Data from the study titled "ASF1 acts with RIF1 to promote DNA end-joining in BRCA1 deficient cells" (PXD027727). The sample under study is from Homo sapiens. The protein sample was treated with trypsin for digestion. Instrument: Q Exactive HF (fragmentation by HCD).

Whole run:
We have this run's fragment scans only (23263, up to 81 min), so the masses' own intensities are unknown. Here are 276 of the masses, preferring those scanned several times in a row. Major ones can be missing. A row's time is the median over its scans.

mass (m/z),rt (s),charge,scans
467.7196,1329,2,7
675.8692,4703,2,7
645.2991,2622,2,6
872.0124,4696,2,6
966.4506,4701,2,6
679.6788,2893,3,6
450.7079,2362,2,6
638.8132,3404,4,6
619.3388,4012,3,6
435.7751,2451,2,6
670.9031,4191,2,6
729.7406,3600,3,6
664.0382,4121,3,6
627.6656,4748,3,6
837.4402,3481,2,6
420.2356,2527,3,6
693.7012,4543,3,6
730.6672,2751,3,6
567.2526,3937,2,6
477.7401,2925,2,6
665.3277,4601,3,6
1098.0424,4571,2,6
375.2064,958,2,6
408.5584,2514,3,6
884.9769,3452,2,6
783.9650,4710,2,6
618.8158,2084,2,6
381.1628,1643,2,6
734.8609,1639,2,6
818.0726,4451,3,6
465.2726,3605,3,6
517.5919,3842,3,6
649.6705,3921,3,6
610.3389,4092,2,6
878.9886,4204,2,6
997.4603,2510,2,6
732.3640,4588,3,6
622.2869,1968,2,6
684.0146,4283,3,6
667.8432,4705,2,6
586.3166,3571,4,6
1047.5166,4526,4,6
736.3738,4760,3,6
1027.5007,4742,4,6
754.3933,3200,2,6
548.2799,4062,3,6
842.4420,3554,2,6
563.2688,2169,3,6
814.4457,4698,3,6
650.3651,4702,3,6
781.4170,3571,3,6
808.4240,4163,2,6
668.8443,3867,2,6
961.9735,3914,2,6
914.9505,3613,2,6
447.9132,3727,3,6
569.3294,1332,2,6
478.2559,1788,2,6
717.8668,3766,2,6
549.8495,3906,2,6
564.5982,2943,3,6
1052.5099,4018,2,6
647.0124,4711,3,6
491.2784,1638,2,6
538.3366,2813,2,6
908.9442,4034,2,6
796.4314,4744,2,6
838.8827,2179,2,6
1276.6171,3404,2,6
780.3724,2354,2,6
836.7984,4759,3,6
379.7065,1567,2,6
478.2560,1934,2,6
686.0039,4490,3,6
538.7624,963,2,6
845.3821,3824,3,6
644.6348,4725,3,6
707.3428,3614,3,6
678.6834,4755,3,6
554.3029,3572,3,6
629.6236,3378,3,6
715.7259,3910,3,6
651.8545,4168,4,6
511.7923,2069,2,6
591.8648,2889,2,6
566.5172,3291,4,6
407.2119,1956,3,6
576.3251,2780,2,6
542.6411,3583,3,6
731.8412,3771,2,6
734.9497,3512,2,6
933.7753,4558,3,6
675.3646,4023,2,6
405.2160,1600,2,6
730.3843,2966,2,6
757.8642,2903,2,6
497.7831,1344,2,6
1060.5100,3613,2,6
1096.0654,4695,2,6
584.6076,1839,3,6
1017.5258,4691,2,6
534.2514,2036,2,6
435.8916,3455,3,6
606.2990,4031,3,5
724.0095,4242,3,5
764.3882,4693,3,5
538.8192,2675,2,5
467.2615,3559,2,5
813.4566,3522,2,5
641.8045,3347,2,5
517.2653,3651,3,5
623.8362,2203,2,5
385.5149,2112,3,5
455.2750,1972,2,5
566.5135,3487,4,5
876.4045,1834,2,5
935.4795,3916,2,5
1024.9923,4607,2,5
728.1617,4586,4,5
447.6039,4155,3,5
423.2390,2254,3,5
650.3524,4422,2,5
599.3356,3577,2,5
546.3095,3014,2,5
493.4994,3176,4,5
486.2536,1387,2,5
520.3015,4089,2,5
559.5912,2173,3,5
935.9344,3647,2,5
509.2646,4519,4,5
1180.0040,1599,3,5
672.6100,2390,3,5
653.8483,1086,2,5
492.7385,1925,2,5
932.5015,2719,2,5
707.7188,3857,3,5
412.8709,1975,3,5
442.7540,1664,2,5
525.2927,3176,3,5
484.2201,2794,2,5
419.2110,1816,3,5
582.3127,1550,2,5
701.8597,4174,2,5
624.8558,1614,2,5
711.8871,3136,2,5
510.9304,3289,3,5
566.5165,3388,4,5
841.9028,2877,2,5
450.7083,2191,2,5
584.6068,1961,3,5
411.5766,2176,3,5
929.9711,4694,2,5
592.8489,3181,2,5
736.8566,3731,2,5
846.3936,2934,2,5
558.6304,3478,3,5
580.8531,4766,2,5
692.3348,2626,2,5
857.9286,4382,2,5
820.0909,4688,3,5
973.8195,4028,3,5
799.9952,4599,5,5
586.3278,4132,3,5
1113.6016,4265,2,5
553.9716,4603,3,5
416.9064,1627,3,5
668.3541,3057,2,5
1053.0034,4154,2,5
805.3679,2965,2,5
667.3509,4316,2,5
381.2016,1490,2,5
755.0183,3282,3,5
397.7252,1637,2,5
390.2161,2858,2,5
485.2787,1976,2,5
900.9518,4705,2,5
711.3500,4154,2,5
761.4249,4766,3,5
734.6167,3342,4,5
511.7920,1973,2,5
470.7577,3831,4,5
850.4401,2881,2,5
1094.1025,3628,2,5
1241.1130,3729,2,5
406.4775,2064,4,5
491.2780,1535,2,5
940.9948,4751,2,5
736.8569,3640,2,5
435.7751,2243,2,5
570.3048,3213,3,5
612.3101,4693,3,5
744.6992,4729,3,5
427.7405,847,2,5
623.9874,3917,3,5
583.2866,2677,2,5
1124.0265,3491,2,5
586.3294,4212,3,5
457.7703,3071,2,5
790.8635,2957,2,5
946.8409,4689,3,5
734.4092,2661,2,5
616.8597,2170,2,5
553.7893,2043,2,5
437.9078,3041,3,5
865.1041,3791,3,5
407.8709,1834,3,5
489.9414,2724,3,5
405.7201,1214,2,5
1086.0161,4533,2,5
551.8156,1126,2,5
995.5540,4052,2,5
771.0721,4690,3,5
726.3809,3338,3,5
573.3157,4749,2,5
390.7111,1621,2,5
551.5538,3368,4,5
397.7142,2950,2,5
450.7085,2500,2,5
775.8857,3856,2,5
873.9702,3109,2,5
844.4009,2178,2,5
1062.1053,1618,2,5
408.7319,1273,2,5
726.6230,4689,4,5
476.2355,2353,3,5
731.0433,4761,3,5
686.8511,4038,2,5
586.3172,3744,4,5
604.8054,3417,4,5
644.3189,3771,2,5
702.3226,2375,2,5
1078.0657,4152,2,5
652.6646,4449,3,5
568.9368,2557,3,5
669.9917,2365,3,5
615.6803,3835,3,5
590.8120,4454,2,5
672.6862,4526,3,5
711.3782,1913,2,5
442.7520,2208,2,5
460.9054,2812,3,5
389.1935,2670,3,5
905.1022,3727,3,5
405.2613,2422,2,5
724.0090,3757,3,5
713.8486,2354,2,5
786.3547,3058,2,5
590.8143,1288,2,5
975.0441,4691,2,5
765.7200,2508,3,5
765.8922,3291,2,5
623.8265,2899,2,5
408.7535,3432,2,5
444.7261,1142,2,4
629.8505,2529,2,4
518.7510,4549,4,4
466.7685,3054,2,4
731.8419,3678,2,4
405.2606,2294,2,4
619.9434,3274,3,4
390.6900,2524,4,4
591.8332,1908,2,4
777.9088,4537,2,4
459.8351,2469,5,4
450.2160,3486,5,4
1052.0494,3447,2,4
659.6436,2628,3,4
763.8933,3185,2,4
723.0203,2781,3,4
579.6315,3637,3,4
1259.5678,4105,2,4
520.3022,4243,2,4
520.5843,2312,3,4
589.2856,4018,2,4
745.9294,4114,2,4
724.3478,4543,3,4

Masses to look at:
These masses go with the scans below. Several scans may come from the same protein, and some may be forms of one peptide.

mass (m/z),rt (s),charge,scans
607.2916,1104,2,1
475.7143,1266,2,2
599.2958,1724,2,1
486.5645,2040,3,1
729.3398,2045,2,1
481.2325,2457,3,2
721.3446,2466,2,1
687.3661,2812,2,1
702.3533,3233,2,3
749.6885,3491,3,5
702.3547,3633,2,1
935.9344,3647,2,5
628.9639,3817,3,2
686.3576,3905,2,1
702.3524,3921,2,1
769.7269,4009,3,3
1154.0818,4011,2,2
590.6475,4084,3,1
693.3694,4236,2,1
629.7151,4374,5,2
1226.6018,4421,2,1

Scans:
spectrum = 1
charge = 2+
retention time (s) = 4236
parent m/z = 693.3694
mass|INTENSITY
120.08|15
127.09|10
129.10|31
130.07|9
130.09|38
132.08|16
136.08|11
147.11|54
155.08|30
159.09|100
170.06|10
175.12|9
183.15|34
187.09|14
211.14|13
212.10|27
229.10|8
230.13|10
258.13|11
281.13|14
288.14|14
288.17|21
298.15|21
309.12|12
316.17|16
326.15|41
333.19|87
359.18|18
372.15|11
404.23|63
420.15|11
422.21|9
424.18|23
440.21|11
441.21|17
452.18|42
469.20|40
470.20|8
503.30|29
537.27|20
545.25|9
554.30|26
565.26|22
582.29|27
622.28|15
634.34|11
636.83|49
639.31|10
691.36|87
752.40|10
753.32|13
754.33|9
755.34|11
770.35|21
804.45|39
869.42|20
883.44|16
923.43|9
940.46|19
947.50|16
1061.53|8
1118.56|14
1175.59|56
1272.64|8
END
Putative peptide: LPGGNE[Methyl]IGMVAWK
Confidence: 90%
Source protein: Acetyl-CoA carboxylase 1 (ACACA, Q13085)
Fragment annotation: imm(W) (159.09), y2 (333.19), y6 (691.36), y3 (404.23), y11 (1175.59), y1 (147.11), y12++ (636.83), int(PGGN) (326.15), int(PGGNE[Methyl]) (469.20), y7 (804.45), y1-NH3 (130.09), a2 (183.15), y1-H2O (129.10), int(PG) (155.08), y4 (503.30), b6 (582.29), int(PGG) (212.10), a6 (554.30), b6-NH3 (565.26), int(GMVA) (359.18), y2-NH3 (316.17), y8 (947.50), b9 (883.44), y10 (1118.56), int(GMV) (288.14), b2 (211.14), y5 (634.34), int(GGNE[Methyl]) (372.15), int(PG-CO) (127.09), b8 (752.40), b5-NH3 (422.21), int(GGN) (229.10), y12 (1272.64)

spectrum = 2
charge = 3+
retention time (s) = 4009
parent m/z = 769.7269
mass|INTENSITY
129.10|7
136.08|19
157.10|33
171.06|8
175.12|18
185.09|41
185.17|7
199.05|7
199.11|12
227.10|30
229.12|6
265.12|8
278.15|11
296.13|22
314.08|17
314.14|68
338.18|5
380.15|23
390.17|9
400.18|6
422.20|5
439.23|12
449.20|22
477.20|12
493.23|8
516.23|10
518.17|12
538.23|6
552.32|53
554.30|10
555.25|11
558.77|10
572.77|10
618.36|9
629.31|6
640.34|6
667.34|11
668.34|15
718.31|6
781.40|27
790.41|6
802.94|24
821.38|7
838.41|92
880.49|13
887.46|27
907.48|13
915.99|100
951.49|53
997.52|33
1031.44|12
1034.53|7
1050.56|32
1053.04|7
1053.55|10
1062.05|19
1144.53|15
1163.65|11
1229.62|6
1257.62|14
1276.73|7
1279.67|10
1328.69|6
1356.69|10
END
Putative peptide: SPEYPEGRDIIVIGNDITYR
Confidence: 99%
Source protein: Acetyl-CoA carboxylase 1 (ACACA, Q13085)
Fragment annotation: y16++ (915.99), y7 (838.41), b3 (314.14), y8 (951.49), y4 (552.32), b2 (185.09), a2 (157.10), y17++ (997.52), y9 (1050.56), int(PE) (227.10), y14++ (802.94), a4 (449.20), b3-H2O (296.13), imm(Y) (136.08), y18++ (1062.05), y1 (175.12), b10 (1144.53), int(PEGRDI) (668.34), b11 (1257.62), y16-NH3++ (907.48), b9 (1031.44), b4 (477.20), int(PE-CO) (199.11), y3 (439.23), y5 (667.34), y10 (1163.65), y18-H2O++ M+1 (1053.55), b10++ (572.77), b12 (1356.69), b9++ (516.23), int(PEY) (390.17), int(DITY) (493.23), int(TY) (265.12), y7-NH3 (821.38), y18-H2O++ (1053.04), y11 (1276.73), a12 (1328.69), b11++ (629.31), int(DI) (229.12), a11 (1229.62), int(IGND) (400.18), y2 (338.18), y3-NH3 (422.20)

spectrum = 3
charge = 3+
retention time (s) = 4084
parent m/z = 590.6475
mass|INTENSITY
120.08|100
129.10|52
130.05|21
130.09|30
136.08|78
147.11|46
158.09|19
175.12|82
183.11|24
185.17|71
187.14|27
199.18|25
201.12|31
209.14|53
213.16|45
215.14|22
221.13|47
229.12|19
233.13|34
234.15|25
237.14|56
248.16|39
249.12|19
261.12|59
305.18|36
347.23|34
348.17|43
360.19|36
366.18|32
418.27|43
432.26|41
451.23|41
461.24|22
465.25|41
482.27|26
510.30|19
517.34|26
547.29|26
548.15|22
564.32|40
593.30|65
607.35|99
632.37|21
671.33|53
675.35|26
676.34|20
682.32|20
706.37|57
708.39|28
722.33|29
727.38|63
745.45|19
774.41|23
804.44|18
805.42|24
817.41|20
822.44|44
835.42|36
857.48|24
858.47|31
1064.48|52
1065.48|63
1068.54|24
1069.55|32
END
Putative peptide: Q[Deamidated]GPLHGMLINTPYVTK
Confidence: 90%
Source protein: Acetyl-CoA carboxylase 1 (ACACA, Q13085)
Fragment annotation: y5 (607.35), imm(Y) (136.08), y1-H2O (129.10), y1 (147.11), y7 (822.44), y2 (248.16), b8 (835.42), int(PYV) (360.19), y3 (347.23), y1-NH3 (130.09), b7 (722.33), y6 (708.39), int(TPYV) (461.24), b8-H2O (817.41), y4 (510.30)

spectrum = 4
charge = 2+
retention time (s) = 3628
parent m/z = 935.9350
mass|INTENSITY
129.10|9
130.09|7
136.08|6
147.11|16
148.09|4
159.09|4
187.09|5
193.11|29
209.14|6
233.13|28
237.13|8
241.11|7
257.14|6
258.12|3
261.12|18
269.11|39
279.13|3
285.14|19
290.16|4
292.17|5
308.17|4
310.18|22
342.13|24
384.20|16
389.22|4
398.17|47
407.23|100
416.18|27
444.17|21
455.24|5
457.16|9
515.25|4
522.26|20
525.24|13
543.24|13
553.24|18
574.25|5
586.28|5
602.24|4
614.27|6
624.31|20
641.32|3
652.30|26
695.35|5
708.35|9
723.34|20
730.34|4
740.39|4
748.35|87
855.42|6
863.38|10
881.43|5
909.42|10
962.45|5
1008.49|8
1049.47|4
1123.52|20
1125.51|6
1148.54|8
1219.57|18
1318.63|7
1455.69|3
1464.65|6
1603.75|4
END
Putative peptide: HMFHVAWVDPEDPYK
Confidence: 99%
Source protein: Acetyl-CoA carboxylase 1 (ACACA, Q13085)
Fragment annotation: y3 (407.23), y6 (748.35), b3-H2O (398.17), b2 (269.11), int(PY-CO) (233.13), b3 (416.18), b5 (652.30), int(DPE) (342.13), y2 (310.18), a5 (624.31), b9 (1123.52), b6 (723.34), y4 (522.26), int(FH) (285.14), b4 (553.24), y10 (1219.57), int(PY) (261.12), y1 (147.11), int(FHV) (384.20), a4 (525.24), b7 (909.42), y7 (863.38), int(DPED) (457.16), y1-H2O (129.10), int(HV) (237.13), y9 (1148.54), b8 (1008.49), y11 (1318.63), y1-NH3 (130.09), a2 (241.11), b12 (1464.65), int(HV-CO) (209.14), imm(Y) (136.08), int(FH-CO) (257.14), a6 (695.35), int(FHVA) (455.24), y8 (962.45), a7 (881.43), y2-H2O (292.17), y6-H2O (730.34), int(MFHV) (515.25), y3-H2O (389.22), int(PEDPY) (602.24), imm(W) (159.09), int(HVA) (308.17), int(AW) (258.12), y12 (1455.69)

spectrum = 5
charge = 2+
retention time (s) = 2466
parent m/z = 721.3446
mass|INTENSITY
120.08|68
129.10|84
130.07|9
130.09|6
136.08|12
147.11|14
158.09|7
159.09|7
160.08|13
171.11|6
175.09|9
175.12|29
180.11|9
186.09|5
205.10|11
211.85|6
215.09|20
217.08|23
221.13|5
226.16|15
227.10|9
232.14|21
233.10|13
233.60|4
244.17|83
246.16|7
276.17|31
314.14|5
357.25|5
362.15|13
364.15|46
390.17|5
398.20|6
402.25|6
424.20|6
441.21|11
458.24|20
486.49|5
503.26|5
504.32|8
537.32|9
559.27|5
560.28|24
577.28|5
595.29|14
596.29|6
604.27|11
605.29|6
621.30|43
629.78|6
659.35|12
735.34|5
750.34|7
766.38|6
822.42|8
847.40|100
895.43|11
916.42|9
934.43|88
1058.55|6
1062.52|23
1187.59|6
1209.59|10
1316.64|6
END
Putative peptide: MTFKSPEYPEGR
Confidence: 99%
Source protein: Acetyl-CoA carboxylase 1 (ACACA, Q13085)
Fragment annotation: y7 (847.40), y8 (934.43), imm(F) (120.08), y5 (621.30), int(FK) (276.17), y1 (175.12), y9 (1062.52), y2 (232.14), b2-H2O (215.09), y4 (458.24), b5 (595.29), b2 (233.10), b3-H2O (362.15), imm(Y) (136.08), y5-NH3 (604.27), y4-NH3 (441.21), a2 (205.10), y10 (1209.59), int(PE) (227.10), y8-H2O (916.42), y6 (750.34), y1-NH3 (158.09), y10-H2O++ (596.29), y7++ (424.20), int(SPE) (314.14), b5-H2O (577.28), int(PEY) (390.17)

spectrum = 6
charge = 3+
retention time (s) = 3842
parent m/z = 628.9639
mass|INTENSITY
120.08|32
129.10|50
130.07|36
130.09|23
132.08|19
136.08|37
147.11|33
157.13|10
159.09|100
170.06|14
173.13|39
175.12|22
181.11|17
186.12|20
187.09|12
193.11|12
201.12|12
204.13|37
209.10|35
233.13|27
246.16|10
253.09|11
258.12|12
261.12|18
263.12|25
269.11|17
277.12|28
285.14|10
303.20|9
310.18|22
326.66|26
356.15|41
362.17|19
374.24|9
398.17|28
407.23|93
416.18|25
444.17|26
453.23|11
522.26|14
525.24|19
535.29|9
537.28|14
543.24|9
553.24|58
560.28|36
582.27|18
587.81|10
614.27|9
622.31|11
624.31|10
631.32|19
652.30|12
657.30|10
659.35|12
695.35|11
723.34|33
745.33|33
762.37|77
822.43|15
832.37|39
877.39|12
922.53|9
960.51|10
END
Compared with scan 4, this peptide measures about 14.01 Da heavier. Shared peaks include that scan's b3, b4, b5, b6, y1, y2, y3 and y4. Shifted by that mass: scan 4's y6 to 762.37, y7 to 877.39.
Putative peptide: HMFHVAWVDPE[Methyl]DPYK
Confidence: 85%
Source protein: Acetyl-CoA carboxylase 1 (ACACA, Q13085)
Fragment annotation: imm(W) (159.09), y3 (407.23), y6 (762.37), b4 (553.24), y1-H2O (129.10), int(DPE[Methyl]) (356.15), imm(Y) (136.08), y1 (147.11), b6 (723.34), imm(F) (120.08), b4++ (277.12), b3-H2O (398.17), int(PY-CO) (233.13), b5++ (326.66), b3 (416.18), y1-NH3 (130.09), y2 (310.18), a4 (525.24), b6++ (362.17), int(PY) (261.12), b2 (269.11), y4 (522.26), b5 (652.30), y7 (877.39), int(AW) (258.12), a6 (695.35), a5 (624.31), int(FH) (285.14)

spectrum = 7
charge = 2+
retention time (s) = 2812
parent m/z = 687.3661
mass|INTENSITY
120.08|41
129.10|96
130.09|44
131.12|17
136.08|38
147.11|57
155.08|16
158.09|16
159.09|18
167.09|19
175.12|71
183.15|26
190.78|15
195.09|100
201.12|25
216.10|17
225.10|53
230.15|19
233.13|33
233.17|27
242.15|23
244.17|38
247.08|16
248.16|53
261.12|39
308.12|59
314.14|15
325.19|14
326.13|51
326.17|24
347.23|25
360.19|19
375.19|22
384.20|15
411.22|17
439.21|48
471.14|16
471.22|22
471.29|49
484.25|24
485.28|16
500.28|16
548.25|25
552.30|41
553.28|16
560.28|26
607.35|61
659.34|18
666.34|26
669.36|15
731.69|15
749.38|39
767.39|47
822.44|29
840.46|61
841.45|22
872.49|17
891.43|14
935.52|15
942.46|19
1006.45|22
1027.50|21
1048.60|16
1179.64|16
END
Relative to scan 3, this peptide measures about 396.20 Da lighter. Shared peaks include that scan's y1, y2, y3, y5 and y7. Shifted by that mass: scan 3's b7 to 326.13 (b3 here), b8 to 439.21 (b4 here).
Putative peptide: HGMLINTPYVTK
Confidence: 99%
Source protein: Acetyl-CoA carboxylase 1 (ACACA, Q13085) (or a close relative)
Fragment annotation: b2 (195.09), y1-H2O (129.10), y5 (607.35), b3-H2O (308.12), y1 (147.11), y2 (248.16), b3 (326.13), b4 (439.21), b7 (767.39), y1-NH3 (130.09), b5 (552.30), int(PY) (261.12), b7-H2O (749.38), imm(Y) (136.08), int(PY-CO) (233.13), y7 (822.44), b6 (666.34), y3 (347.23), int(VT) (201.12), b7-H2O++ (375.19), b9 (1027.50), y2-H2O (230.15), a2 (167.09), int(PYV) (360.19), a4 (411.22), int(NT) (216.10), y10 (1179.64), y9 (1048.60), b7++ (384.20), y8 (935.52)

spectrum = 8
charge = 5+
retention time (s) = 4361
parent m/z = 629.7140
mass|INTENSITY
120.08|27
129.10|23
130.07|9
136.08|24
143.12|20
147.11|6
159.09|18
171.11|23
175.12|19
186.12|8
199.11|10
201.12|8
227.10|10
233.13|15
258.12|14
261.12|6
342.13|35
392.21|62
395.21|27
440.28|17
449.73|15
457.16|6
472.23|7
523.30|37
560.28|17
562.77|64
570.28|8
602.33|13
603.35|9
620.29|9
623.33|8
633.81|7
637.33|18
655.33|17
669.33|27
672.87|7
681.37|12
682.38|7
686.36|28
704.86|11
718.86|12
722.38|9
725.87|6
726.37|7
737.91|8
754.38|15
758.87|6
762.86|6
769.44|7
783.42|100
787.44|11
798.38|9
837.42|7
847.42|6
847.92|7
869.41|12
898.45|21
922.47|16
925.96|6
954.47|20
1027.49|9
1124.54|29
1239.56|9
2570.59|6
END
Putative peptide: IGLAEEIRHM[Oxidation]FHVAWVDPEDPYKGYR
Confidence: 98%
Source protein: Acetyl-CoA carboxylase 1 (ACACA, Q13085)
Fragment annotation: y6 (783.42), y9++ (562.77), y6++ (392.21), y4 (523.30), int(DPE) (342.13), y9 (1124.54), y5 (686.36), imm(F) (120.08), y3 (395.21), imm(Y) (136.08), b2 (171.11), y7 (898.45), a2 (143.12), y1 (175.12), imm(W) (159.09), int(PY-CO) (233.13), y7++ (449.73), int(AW) (258.12), int(PE-CO) (199.11), int(PE) (227.10), y10 (1239.56), y13++ (798.38), y10++ (620.29), y8 (1027.49), int(KG) (186.12), y14++ (847.92), y12++ (762.86), int(DPED) (457.16), b12++ (725.87), int(PY) (261.12)

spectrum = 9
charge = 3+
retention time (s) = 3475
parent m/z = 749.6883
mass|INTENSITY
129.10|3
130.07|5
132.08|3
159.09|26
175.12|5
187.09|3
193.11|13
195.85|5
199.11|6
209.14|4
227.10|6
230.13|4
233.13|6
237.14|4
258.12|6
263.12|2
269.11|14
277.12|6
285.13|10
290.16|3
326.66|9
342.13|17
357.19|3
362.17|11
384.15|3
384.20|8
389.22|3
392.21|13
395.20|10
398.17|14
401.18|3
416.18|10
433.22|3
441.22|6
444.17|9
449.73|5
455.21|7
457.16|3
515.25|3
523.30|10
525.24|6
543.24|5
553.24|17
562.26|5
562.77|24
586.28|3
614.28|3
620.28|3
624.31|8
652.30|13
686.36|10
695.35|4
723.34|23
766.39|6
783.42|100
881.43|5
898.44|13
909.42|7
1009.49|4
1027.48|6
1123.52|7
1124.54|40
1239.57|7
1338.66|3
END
Against scan 4, the neutral mass is about 376.19 Da heavier. The peaks in common include that scan's b2, b3, b4, b5, b6, b7 and b9. Shifted by that mass: scan 4's y1 to 523.30 (y4 here), y2 to 686.36 (y5 here), y3 to 783.42 (y6 here), y4 to 898.44 (y7 here), y6 to 1124.54 (y9 here).
Putative peptide: HMFHVAWVDPEDPYKGYR
Confidence: 99%
Source protein: Acetyl-CoA carboxylase 1 (ACACA, Q13085)
Fragment annotation: y6 (783.42), y9 (1124.54), imm(W) (159.09), y9++ (562.77), b6 (723.34), b4 (553.24), int(DPE) (342.13), b2 (269.11), b3-H2O (398.17), y6++ (392.21), y7 (898.44), b5 (652.30), b6++ (362.17), y3 (395.20), b3 (416.18), y4 (523.30), int(FH) (285.13), y5 (686.36), b5++ (326.66), a5 (624.31), int(FHV) (384.20), y10 (1239.57), b9 (1123.52), b7++ (455.21), b7 (909.42), int(PE-CO) (199.11), b4++ (277.12), y8 (1027.48), int(AW) (258.12), y7-NH3++ (441.22), int(PE) (227.10), a4 (525.24), y6-NH3 (766.39), y1 (175.12), y7++ (449.73), b9++ (562.26), a7 (881.43), int(HV) (237.14), int(AW-CO) (230.13), a6 (695.35), int(HV-CO) (209.14), int(MFHV) (515.25), y10++ (620.28), int(WVD) (401.18), int(PYK) (389.22), int(VAW) (357.19), int(DPED) (457.16)

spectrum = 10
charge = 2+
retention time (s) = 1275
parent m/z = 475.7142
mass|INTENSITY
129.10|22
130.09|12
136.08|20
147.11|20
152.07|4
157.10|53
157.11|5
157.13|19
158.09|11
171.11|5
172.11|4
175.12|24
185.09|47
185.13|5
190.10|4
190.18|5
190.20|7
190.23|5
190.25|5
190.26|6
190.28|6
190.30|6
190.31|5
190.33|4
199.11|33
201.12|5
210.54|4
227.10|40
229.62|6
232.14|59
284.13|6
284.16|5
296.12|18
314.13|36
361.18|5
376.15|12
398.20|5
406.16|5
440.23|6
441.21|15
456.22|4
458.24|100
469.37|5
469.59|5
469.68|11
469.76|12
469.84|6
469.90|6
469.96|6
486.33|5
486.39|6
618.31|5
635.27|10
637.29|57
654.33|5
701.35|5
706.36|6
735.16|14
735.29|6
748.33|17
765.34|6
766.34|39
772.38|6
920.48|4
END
Putative peptide: not identified

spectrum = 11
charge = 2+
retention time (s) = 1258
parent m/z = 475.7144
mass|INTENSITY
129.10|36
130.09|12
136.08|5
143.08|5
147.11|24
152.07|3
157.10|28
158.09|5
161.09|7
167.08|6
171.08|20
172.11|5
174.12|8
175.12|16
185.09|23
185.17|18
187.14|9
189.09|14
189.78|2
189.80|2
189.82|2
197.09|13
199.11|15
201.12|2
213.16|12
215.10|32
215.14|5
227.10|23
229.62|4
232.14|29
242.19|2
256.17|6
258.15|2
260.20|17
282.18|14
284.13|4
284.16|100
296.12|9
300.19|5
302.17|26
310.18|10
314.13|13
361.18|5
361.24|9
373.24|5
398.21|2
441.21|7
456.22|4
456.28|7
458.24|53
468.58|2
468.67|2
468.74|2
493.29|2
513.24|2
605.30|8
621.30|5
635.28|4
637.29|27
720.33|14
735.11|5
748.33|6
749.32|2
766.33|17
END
Putative peptide: no reliable match

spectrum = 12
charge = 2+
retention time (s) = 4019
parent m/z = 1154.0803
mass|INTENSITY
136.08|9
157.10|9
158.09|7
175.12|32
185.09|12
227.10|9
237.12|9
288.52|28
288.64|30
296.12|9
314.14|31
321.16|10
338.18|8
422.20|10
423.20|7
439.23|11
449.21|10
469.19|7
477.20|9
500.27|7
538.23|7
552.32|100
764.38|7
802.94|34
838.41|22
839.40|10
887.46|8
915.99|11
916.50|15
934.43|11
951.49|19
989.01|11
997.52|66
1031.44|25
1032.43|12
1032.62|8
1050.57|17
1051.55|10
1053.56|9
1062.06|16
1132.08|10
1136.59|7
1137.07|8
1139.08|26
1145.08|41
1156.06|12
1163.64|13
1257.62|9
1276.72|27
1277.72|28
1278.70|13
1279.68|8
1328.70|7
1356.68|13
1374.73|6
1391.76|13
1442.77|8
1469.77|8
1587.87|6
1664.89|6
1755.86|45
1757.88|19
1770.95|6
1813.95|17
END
Same neutral mass as scan 2, in a different charge state and at about the same time. Shared peaks include scan 2's y8, y9, y10, y11, y14++, y16++, y17++ and y18++.
Putative peptide: SPEYPEGRDIIVIGNDITYR
Confidence: 90%
Source protein: Acetyl-CoA carboxylase 1 (ACACA, Q13085)
Fragment annotation: y4 (552.32), y17++ (997.52), b16 (1755.86), precursor-H2O++ (1145.08), y14++ (802.94), y1 (175.12), b3 (314.14), y11 M+1 (1277.72), y11 (1276.72), b9 (1031.44), y7 (838.41), y8 (951.49), y9 (1050.57), y16-NH3 (1813.95), y18++ (1062.06), y12 (1391.76), y10 (1163.64), b12 (1356.68), b2 (185.09), y16++ (915.99), y3 (439.23), y17-NH3++ (989.01), a4 (449.21), y2-NH3 (321.16), y3-NH3 (422.20), b3-H2O (296.12), int(PE) (227.10), imm(Y) (136.08), b4 (477.20), b11 (1257.62), a2 (157.10), y2 (338.18), b13 (1469.77), a12 (1328.70), y1-NH3 (158.09), y12-NH3 (1374.73), y14-NH3 (1587.87)

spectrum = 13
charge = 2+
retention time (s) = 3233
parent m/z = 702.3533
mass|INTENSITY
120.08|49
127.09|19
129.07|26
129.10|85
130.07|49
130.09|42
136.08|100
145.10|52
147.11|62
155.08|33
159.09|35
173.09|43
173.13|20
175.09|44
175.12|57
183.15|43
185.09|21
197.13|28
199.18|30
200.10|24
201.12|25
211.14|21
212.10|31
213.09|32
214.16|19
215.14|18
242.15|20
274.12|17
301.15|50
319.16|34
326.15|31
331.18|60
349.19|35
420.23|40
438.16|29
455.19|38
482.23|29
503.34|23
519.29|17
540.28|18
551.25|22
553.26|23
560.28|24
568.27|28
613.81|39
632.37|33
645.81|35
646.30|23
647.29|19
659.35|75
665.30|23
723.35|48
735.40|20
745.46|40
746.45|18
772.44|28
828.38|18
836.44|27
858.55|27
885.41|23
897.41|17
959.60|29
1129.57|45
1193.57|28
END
Relative to scan 1, this peptide measures about 17.97 Da heavier. Recurring here: scan 1's b2 and y1. Moved by the same mass, divided by the ion's charge: that scan's y11 to 1193.57, y12++ to 645.81.
Putative peptide: LPGGNEIGM[Oxidation]VAW[Oxidation]K
Confidence: 90%
Source protein: Acetyl-CoA carboxylase 1 (ACACA, Q13085)
Fragment annotation: y1-H2O (129.10), y6-CH4SO (659.35), y1 (147.11), y2-H2O (331.18), y6 (723.35), y11-CH4SO (1129.57), a2 (183.15), y1-NH3 (130.09), y3 (420.23), y12-CH4SO++ (613.81), int(PGGNE) (455.19), y2 (349.19), imm(W) (159.09), y12++ (645.81), int(PGGN) (326.15), int(PGG) (212.10), y11 (1193.57), b6 (568.27), y7 (836.44), b9 (885.41), b6-NH3 (551.25), b2 (211.14), a6 (540.28), y4 (519.29)

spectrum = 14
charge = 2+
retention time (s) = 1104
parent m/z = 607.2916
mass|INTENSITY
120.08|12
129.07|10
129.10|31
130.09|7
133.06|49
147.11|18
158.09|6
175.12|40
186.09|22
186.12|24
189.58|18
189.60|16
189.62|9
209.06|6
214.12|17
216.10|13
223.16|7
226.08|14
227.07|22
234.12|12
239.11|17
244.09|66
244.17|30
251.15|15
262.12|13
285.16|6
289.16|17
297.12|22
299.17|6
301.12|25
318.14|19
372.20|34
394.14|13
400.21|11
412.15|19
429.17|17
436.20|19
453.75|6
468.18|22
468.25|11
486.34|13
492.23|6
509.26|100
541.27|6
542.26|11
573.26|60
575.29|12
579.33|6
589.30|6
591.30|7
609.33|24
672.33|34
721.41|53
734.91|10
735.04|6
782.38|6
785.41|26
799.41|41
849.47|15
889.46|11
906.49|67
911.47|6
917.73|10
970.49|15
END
Putative peptide: DQGQLVHM[Oxidation]NR
Confidence: 95%
Source protein: Acetyl-CoA carboxylase 1 (ACACA, Q13085)
Fragment annotation: y4-CH4SO (509.26), y8-CH4SO (906.49), b2 (244.09), y4 (573.26), y6-CH4SO (721.41), y1 (175.12), y3-CH4SO (372.20), y5 (672.33), y6 (785.41), b3 (301.12), b2-NH3 (227.07), y3 (436.20), b4-NH3 (412.15), y2 (289.16), b4 (429.17), y7-CH4SO (849.47), y8 (970.49), b2-H2O (226.08), a2 (216.10), precursor-CH4SO++ (575.29), b5 (542.26), y1-NH3 (158.09), y9-NH3++ (541.27), int(GQL) (299.17)

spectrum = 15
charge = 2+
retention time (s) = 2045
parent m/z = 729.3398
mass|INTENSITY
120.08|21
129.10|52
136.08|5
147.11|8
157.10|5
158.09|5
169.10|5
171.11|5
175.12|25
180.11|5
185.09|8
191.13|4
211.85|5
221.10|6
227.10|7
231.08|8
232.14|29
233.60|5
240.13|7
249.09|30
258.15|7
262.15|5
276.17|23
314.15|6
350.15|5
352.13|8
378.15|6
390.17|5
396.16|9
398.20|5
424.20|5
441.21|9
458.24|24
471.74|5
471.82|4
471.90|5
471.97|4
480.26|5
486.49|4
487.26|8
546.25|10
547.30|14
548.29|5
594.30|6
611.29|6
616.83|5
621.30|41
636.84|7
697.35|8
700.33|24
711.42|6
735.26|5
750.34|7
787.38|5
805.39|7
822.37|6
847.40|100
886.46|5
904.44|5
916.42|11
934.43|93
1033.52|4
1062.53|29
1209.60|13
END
Against scan 5, the neutral mass is about 15.99 Da heavier. Recurring here: that scan's y4, y5, y6, y7, y7++, y8, y9 and y10. Shifted by that mass: scan 5's b2 to 249.09, b5 to 611.29.
Putative peptide: M[Oxidation]TFKSPEYPEGR
Confidence: 99%
Source protein: Acetyl-CoA carboxylase 1 (ACACA, Q13085)
Fragment annotation: y7 (847.40), y8 (934.43), y5 (621.30), b2 (249.09), y2 (232.14), y9 (1062.53), y1 (175.12), y4 (458.24), int(FK) (276.17), imm(F) (120.08), y10 (1209.60), y8-H2O (916.42), y4-NH3 (441.21), b3 (396.16), b2-CH4SO (185.09), precursor-CH4SO++ (697.35), b2-H2O (231.08), int(PE) (227.10), y6 (750.34), b3-H2O (378.15), a2 (221.10), b5 (611.29), y7++ (424.20), int(PEY) (390.17), y1-NH3 (158.09), imm(Y) (136.08)

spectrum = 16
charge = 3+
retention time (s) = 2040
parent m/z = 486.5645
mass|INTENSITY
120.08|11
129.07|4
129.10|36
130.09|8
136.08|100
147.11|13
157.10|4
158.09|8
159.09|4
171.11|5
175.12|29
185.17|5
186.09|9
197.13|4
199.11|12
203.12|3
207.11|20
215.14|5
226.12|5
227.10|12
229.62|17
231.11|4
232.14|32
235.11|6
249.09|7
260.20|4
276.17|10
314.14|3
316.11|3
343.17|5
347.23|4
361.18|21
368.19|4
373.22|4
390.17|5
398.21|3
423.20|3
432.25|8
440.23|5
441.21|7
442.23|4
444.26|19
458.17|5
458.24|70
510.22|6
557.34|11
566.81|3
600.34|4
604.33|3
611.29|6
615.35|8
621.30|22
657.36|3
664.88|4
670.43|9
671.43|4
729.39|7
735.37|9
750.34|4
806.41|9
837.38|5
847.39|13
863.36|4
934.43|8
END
The same neutral mass as scan 15, in a different charge state and at about the same time. Recurring here: scan 15's b5, y1, y2, y4, y5, y6, y7 and y8.
Putative peptide: M[Oxidation]TFKSPEYPEGR
Confidence: 99%
Source protein: Acetyl-CoA carboxylase 1 (ACACA, Q13085)
Fragment annotation: imm(Y) (136.08), y4 (458.24), y2 (232.14), y1 (175.12), y5 (621.30), y3 (361.18), y4++ (229.62), y7 (847.39), int(PE-CO) (199.11), int(PE) (227.10), imm(F) (120.08), int(FK) (276.17), y1-NH3 (158.09), y8 (934.43), y4-NH3 (441.21), b2 (249.09), b5 (611.29), b7 (837.38), y3-H2O (343.17), y4-H2O (440.23), int(PEY) (390.17), y6 (750.34), int(KSPE) (442.23), int(SPE) (314.14)

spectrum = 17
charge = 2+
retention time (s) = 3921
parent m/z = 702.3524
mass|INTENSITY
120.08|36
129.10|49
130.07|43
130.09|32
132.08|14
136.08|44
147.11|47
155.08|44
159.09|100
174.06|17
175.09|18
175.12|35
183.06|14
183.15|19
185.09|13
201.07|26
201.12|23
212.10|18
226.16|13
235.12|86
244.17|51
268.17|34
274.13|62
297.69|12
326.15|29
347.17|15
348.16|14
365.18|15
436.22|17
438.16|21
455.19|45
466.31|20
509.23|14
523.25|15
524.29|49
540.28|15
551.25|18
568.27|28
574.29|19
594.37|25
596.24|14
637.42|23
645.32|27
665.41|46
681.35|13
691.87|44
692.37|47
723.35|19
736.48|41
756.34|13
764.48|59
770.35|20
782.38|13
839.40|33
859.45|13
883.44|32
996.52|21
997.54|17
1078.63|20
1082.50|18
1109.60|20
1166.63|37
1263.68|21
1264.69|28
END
The same precursor as scan 13, but 11 min later. A modification may sit on another residue here, which would move the fragments between the two sites. Recurring here: scan 13's b6, y1 and y6.
Putative peptide: LPGGNEIGMVAW[Dioxidation]K
Confidence: 90%
Source protein: Acetyl-CoA carboxylase 1 (ACACA, Q13085)
Fragment annotation: imm(W) (159.09), y1-H2O (129.10), y1 (147.11), b3 (268.17), y1-NH3 (130.09), b6 (568.27), y6 (723.35), a2 (183.15), b6-NH3 (551.25), y3 (436.22), y2-H2O (347.17), a6 (540.28), y2 (365.18), y2-NH3 (348.16), b7 (681.35)

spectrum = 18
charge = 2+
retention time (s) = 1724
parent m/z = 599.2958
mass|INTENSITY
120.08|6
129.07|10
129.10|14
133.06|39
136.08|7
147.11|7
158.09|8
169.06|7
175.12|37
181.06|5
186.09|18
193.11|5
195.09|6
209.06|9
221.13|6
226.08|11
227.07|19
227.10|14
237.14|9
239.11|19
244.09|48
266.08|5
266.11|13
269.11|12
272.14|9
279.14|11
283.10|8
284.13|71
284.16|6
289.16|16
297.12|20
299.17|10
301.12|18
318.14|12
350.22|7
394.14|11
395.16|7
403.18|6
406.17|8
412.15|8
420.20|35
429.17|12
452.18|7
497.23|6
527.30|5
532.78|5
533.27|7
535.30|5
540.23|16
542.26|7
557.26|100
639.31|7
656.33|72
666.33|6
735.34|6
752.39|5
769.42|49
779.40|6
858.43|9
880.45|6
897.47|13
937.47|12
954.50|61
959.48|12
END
Relative to scan 14, this peptide measures about 15.99 Da lighter. Shared peaks include scan 14's b2, b3, b4, b5, y1 and y2. Shifted by that mass: that scan's y3 to 420.20, y4 to 557.26, y5 to 656.33, y6 to 769.42, y8 to 954.50.
Putative peptide: DQGQLVHMNR
Confidence: 99%
Source protein: Acetyl-CoA carboxylase 1 (ACACA, Q13085)
Fragment annotation: y4 (557.26), y5 (656.33), y8 (954.50), y6 (769.42), b2 (244.09), y1 (175.12), y3 (420.20), b2-NH3 (227.07), int(QG) (186.09), b3 (301.12), y4-NH3 (540.23), y2 (289.16), y7 (897.47), int(HM) (269.11), y8-NH3 (937.47), b4 (429.17), b2-H2O (226.08), int(GQL) (299.17), y2-NH3 (272.14), int(VH) (237.14), b3-H2O (283.10), b4-NH3 (412.15), y1-NH3 (158.09), b5 (542.26), y5-NH3 (639.31), y9-NH3++ (533.27), int(LVH) (350.22), y7-NH3 (880.45), y3-NH3 (403.18), y6-NH3 (752.39)

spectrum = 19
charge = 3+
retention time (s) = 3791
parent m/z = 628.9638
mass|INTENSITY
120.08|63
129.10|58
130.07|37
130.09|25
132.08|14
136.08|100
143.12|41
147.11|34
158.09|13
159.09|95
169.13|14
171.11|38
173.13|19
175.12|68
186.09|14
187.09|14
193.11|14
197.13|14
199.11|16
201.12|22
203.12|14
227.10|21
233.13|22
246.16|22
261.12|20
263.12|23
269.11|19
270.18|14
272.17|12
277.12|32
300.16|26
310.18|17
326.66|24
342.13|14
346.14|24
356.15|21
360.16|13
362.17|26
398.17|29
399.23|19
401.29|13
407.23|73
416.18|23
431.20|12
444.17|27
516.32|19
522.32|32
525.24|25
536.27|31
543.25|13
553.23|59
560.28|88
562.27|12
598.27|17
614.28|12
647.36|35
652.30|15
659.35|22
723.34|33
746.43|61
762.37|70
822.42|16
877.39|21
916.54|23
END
Putative peptide: none found

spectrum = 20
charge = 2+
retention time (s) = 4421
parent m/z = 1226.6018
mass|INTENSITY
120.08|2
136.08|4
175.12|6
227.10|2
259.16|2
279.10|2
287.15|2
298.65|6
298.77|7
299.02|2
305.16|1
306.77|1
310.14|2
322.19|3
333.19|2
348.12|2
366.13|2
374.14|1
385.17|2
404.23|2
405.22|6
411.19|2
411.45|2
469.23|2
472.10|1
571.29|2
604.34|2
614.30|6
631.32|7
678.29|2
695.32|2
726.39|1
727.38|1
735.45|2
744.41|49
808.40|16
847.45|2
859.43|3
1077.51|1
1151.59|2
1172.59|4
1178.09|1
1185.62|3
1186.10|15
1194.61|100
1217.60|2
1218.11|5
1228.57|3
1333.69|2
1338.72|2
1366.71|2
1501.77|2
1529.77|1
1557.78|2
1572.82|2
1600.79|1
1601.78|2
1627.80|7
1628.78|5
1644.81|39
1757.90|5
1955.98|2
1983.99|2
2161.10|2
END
Putative peptide: RFQAQSLGTTYIYDIPEM[Oxidation]FR
Confidence: 90%
Source protein: Acetyl-CoA carboxylase 1 (ACACA, Q13085)
Fragment annotation: precursor-CH4SO++ (1194.61), y6-CH4SO (744.41), b14 (1644.81), y6 (808.40), y5-CH4SO (631.32), y3-CH4SO (405.22), y1 (175.12), b15 (1757.90), precursor-H2O++ M+1 (1218.11), imm(Y) (136.08), y2 (322.19), b17 (1983.99), precursor-H2O++ (1217.60), a13 (1501.77), y3 (469.23), y5 (695.32), a12 (1338.72), y5-NH3 (678.29), imm(F) (120.08), b12 (1366.71), a17 (1955.98), b2-NH3 (287.15), b13 (1529.77), y2-NH3 (305.16), int(PEM[Oxidation]) (374.14)

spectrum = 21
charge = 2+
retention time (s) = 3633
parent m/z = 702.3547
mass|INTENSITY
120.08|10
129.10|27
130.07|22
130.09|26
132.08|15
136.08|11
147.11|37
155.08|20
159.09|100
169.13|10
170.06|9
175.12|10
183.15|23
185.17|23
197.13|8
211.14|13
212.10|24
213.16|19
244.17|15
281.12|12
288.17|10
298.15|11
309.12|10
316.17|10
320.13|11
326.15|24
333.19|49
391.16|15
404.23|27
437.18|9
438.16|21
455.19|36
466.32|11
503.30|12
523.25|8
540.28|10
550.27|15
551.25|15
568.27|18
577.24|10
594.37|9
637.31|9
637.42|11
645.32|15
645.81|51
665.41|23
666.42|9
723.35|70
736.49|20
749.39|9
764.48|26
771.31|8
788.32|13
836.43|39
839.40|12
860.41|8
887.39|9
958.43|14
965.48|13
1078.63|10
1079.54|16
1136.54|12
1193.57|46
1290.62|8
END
Same precursor as scan 17, but 5 min earlier. A modification may sit on another residue here, which would move the fragments between the two sites. Recurring here: that scan's b6, y1 and y6.
Putative peptide: LPGGNEIGM[Dioxidation]VAWK
Confidence: 85%
Source protein: Acetyl-CoA carboxylase 1 (ACACA, Q13085)
Fragment annotation: imm(W) (159.09), y6 (723.35), y12++ (645.81), y2 (333.19), y11 (1193.57), y7 (836.43), y1 (147.11), int(PGGNE) (455.19), y1-H2O (129.10), y3 (404.23), y1-NH3 (130.09), int(PGG) (212.10), int(PGGN) (326.15), a2 (183.15), int(PG) (155.08), b6 (568.27), b6-NH3 (551.25), int(GM[Dioxidation]VA) (391.16), y8 (965.48), b2 (211.14), y10 (1136.54), y4 (503.30), int(GM[Dioxidation]V) (320.13), a6 (540.28), y2-NH3 (316.17), y12-NH3++ (637.31), y12 (1290.62)

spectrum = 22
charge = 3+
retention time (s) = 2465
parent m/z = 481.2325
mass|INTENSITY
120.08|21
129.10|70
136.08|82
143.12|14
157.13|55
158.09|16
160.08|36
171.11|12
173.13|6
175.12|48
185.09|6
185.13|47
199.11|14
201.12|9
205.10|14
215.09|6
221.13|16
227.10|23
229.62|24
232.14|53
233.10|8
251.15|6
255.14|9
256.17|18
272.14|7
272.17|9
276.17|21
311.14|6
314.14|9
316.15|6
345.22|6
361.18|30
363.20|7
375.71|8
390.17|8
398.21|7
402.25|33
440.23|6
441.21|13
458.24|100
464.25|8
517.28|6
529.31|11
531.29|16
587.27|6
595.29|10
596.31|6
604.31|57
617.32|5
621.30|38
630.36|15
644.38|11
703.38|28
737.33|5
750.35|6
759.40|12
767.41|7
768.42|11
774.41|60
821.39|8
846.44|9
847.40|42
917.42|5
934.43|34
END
The same neutral mass as scan 5, in a different charge state and at about the same time. Recurring here: scan 5's b5, y1, y2, y4, y5, y6, y7 and y8.
Putative peptide: MTFKSPEYPEGR
Confidence: 99%
Source protein: Acetyl-CoA carboxylase 1 (ACACA, Q13085)
Fragment annotation: y4 (458.24), imm(Y) (136.08), y2 (232.14), y1 (175.12), y7 (847.40), y5 (621.30), y8 (934.43), y3 (361.18), y4++ (229.62), int(PE) (227.10), imm(F) (120.08), int(FK) (276.17), y1-NH3 (158.09), a2 (205.10), int(PE-CO) (199.11), y4-NH3 (441.21), b5 (595.29), int(SPE) (314.14), int(TFKS) (464.25), b2 (233.10), int(PEY) (390.17), b7 (821.39), int(FKS) (363.20), y4-H2O (440.23), y6 (750.35), b2-H2O (215.09), int(SP) (185.09)
Apparently also in the isolation window: ALAVSDLNR, 2+, precursor 479.77. Ions: b2 (185.13), b3 (256.17), y3 (402.25), y4 (517.28), y5 (604.31), y6 (703.38), y7 (774.41)

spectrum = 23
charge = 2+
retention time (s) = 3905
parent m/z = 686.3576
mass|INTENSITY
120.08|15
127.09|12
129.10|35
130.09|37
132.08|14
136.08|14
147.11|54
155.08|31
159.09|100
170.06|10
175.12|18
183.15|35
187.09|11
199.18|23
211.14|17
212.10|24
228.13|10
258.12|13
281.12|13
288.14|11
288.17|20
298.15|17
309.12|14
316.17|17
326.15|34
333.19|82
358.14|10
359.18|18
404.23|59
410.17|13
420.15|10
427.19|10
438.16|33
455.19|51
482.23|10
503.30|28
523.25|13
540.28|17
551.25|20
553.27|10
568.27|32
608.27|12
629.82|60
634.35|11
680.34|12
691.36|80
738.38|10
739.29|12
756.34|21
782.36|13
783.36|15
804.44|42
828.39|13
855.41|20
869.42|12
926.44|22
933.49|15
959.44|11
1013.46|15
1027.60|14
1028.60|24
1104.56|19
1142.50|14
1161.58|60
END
Against scan 1, this peptide measures about 14.02 Da lighter. Recurring here: that scan's b2, y1, y2, y3, y4, y5, y6 and y7. Moved by the same mass: scan 1's b6 to 568.27, b8 to 738.38, b9 to 869.42, y8 to 933.49, y10 to 1104.56.
Putative peptide: LPGGNEIGMVAWK
Confidence: 99%
Source protein: Acetyl-CoA carboxylase 1 (ACACA, Q13085)
Fragment annotation: imm(W) (159.09), y2 (333.19), y6 (691.36), y12++ (629.82), y11 (1161.58), y3 (404.23), y1 (147.11), int(PGGNE) (455.19), y7 (804.44), y1-NH3 (130.09), a2 (183.15), y1-H2O (129.10), int(PGGN) (326.15), b6 (568.27), int(PG) (155.08), y4 (503.30), int(PGG) (212.10), b6-NH3 (551.25), y10 (1104.56), int(GMVA) (359.18), b2 (211.14), a6 (540.28), y2-NH3 (316.17), y8 (933.49), int(AW) (258.12), int(PG-CO) (127.09), b9 (869.42), y5 (634.35), int(GMV) (288.14), int(GGNE) (358.14), b8 (738.38)
Apparently also in the isolation window: TAQIMFQAYGDK, 2+, precursor 686.83. Ions: y4 (482.23), y5 (553.27), y7 (828.39), y8 (959.44)

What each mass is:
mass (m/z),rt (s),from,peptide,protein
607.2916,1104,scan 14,DQGQLVHM[Oxidation]NR,ACACA
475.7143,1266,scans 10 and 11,unknown,-
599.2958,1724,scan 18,DQGQLVHMNR,ACACA
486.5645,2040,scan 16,M[Oxidation]TFKSPEYPEGR,ACACA
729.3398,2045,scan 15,M[Oxidation]TFKSPEYPEGR,ACACA
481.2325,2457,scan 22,MTFKSPEYPEGR,ACACA
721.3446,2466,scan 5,MTFKSPEYPEGR,ACACA
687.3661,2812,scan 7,HGMLINTPYVTK,ACACA (or a close relative)
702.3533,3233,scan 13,LPGGNEIGM[Oxidation]VAW[Oxidation]K,ACACA
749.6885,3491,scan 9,HMFHVAWVDPEDPYKGYR,ACACA
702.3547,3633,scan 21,LPGGNEIGM[Dioxidation]VAWK,ACACA
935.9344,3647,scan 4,HMFHVAWVDPEDPYK,ACACA
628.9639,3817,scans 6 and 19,HMFHVAWVDPE[Methyl]DPYK,ACACA
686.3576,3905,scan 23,LPGGNEIGMVAWK,ACACA
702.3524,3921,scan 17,LPGGNEIGMVAW[Dioxidation]K,ACACA
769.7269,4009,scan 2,SPEYPEGRDIIVIGNDITYR,ACACA
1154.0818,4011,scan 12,SPEYPEGRDIIVIGNDITYR,ACACA
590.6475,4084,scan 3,Q[Deamidated]GPLHGMLINTPYVTK,ACACA
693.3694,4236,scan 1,LPGGNE[Methyl]IGMVAWK,ACACA
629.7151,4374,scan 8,IGLAEEIRHM[Oxidation]FHVAWVDPEDPYKGYR,ACACA
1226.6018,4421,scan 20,RFQAQSLGTTYIYDIPEM[Oxidation]FR,ACACA

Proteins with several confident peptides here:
- Scans 1, 2, 3, 4, 5, 6, 7, 8, 9, 12, 13, 14, 15, 16, 17, 18, 20, 21, 22 and 23: 10 peptides of Acetyl-CoA carboxylase 1 (ACACA, Q13085). These scans cover residues 1565-1580, 1587-1606, 1641-1687 and 1724-1749 of its 2346 residues. 1 of the peptides could also come from a close relative.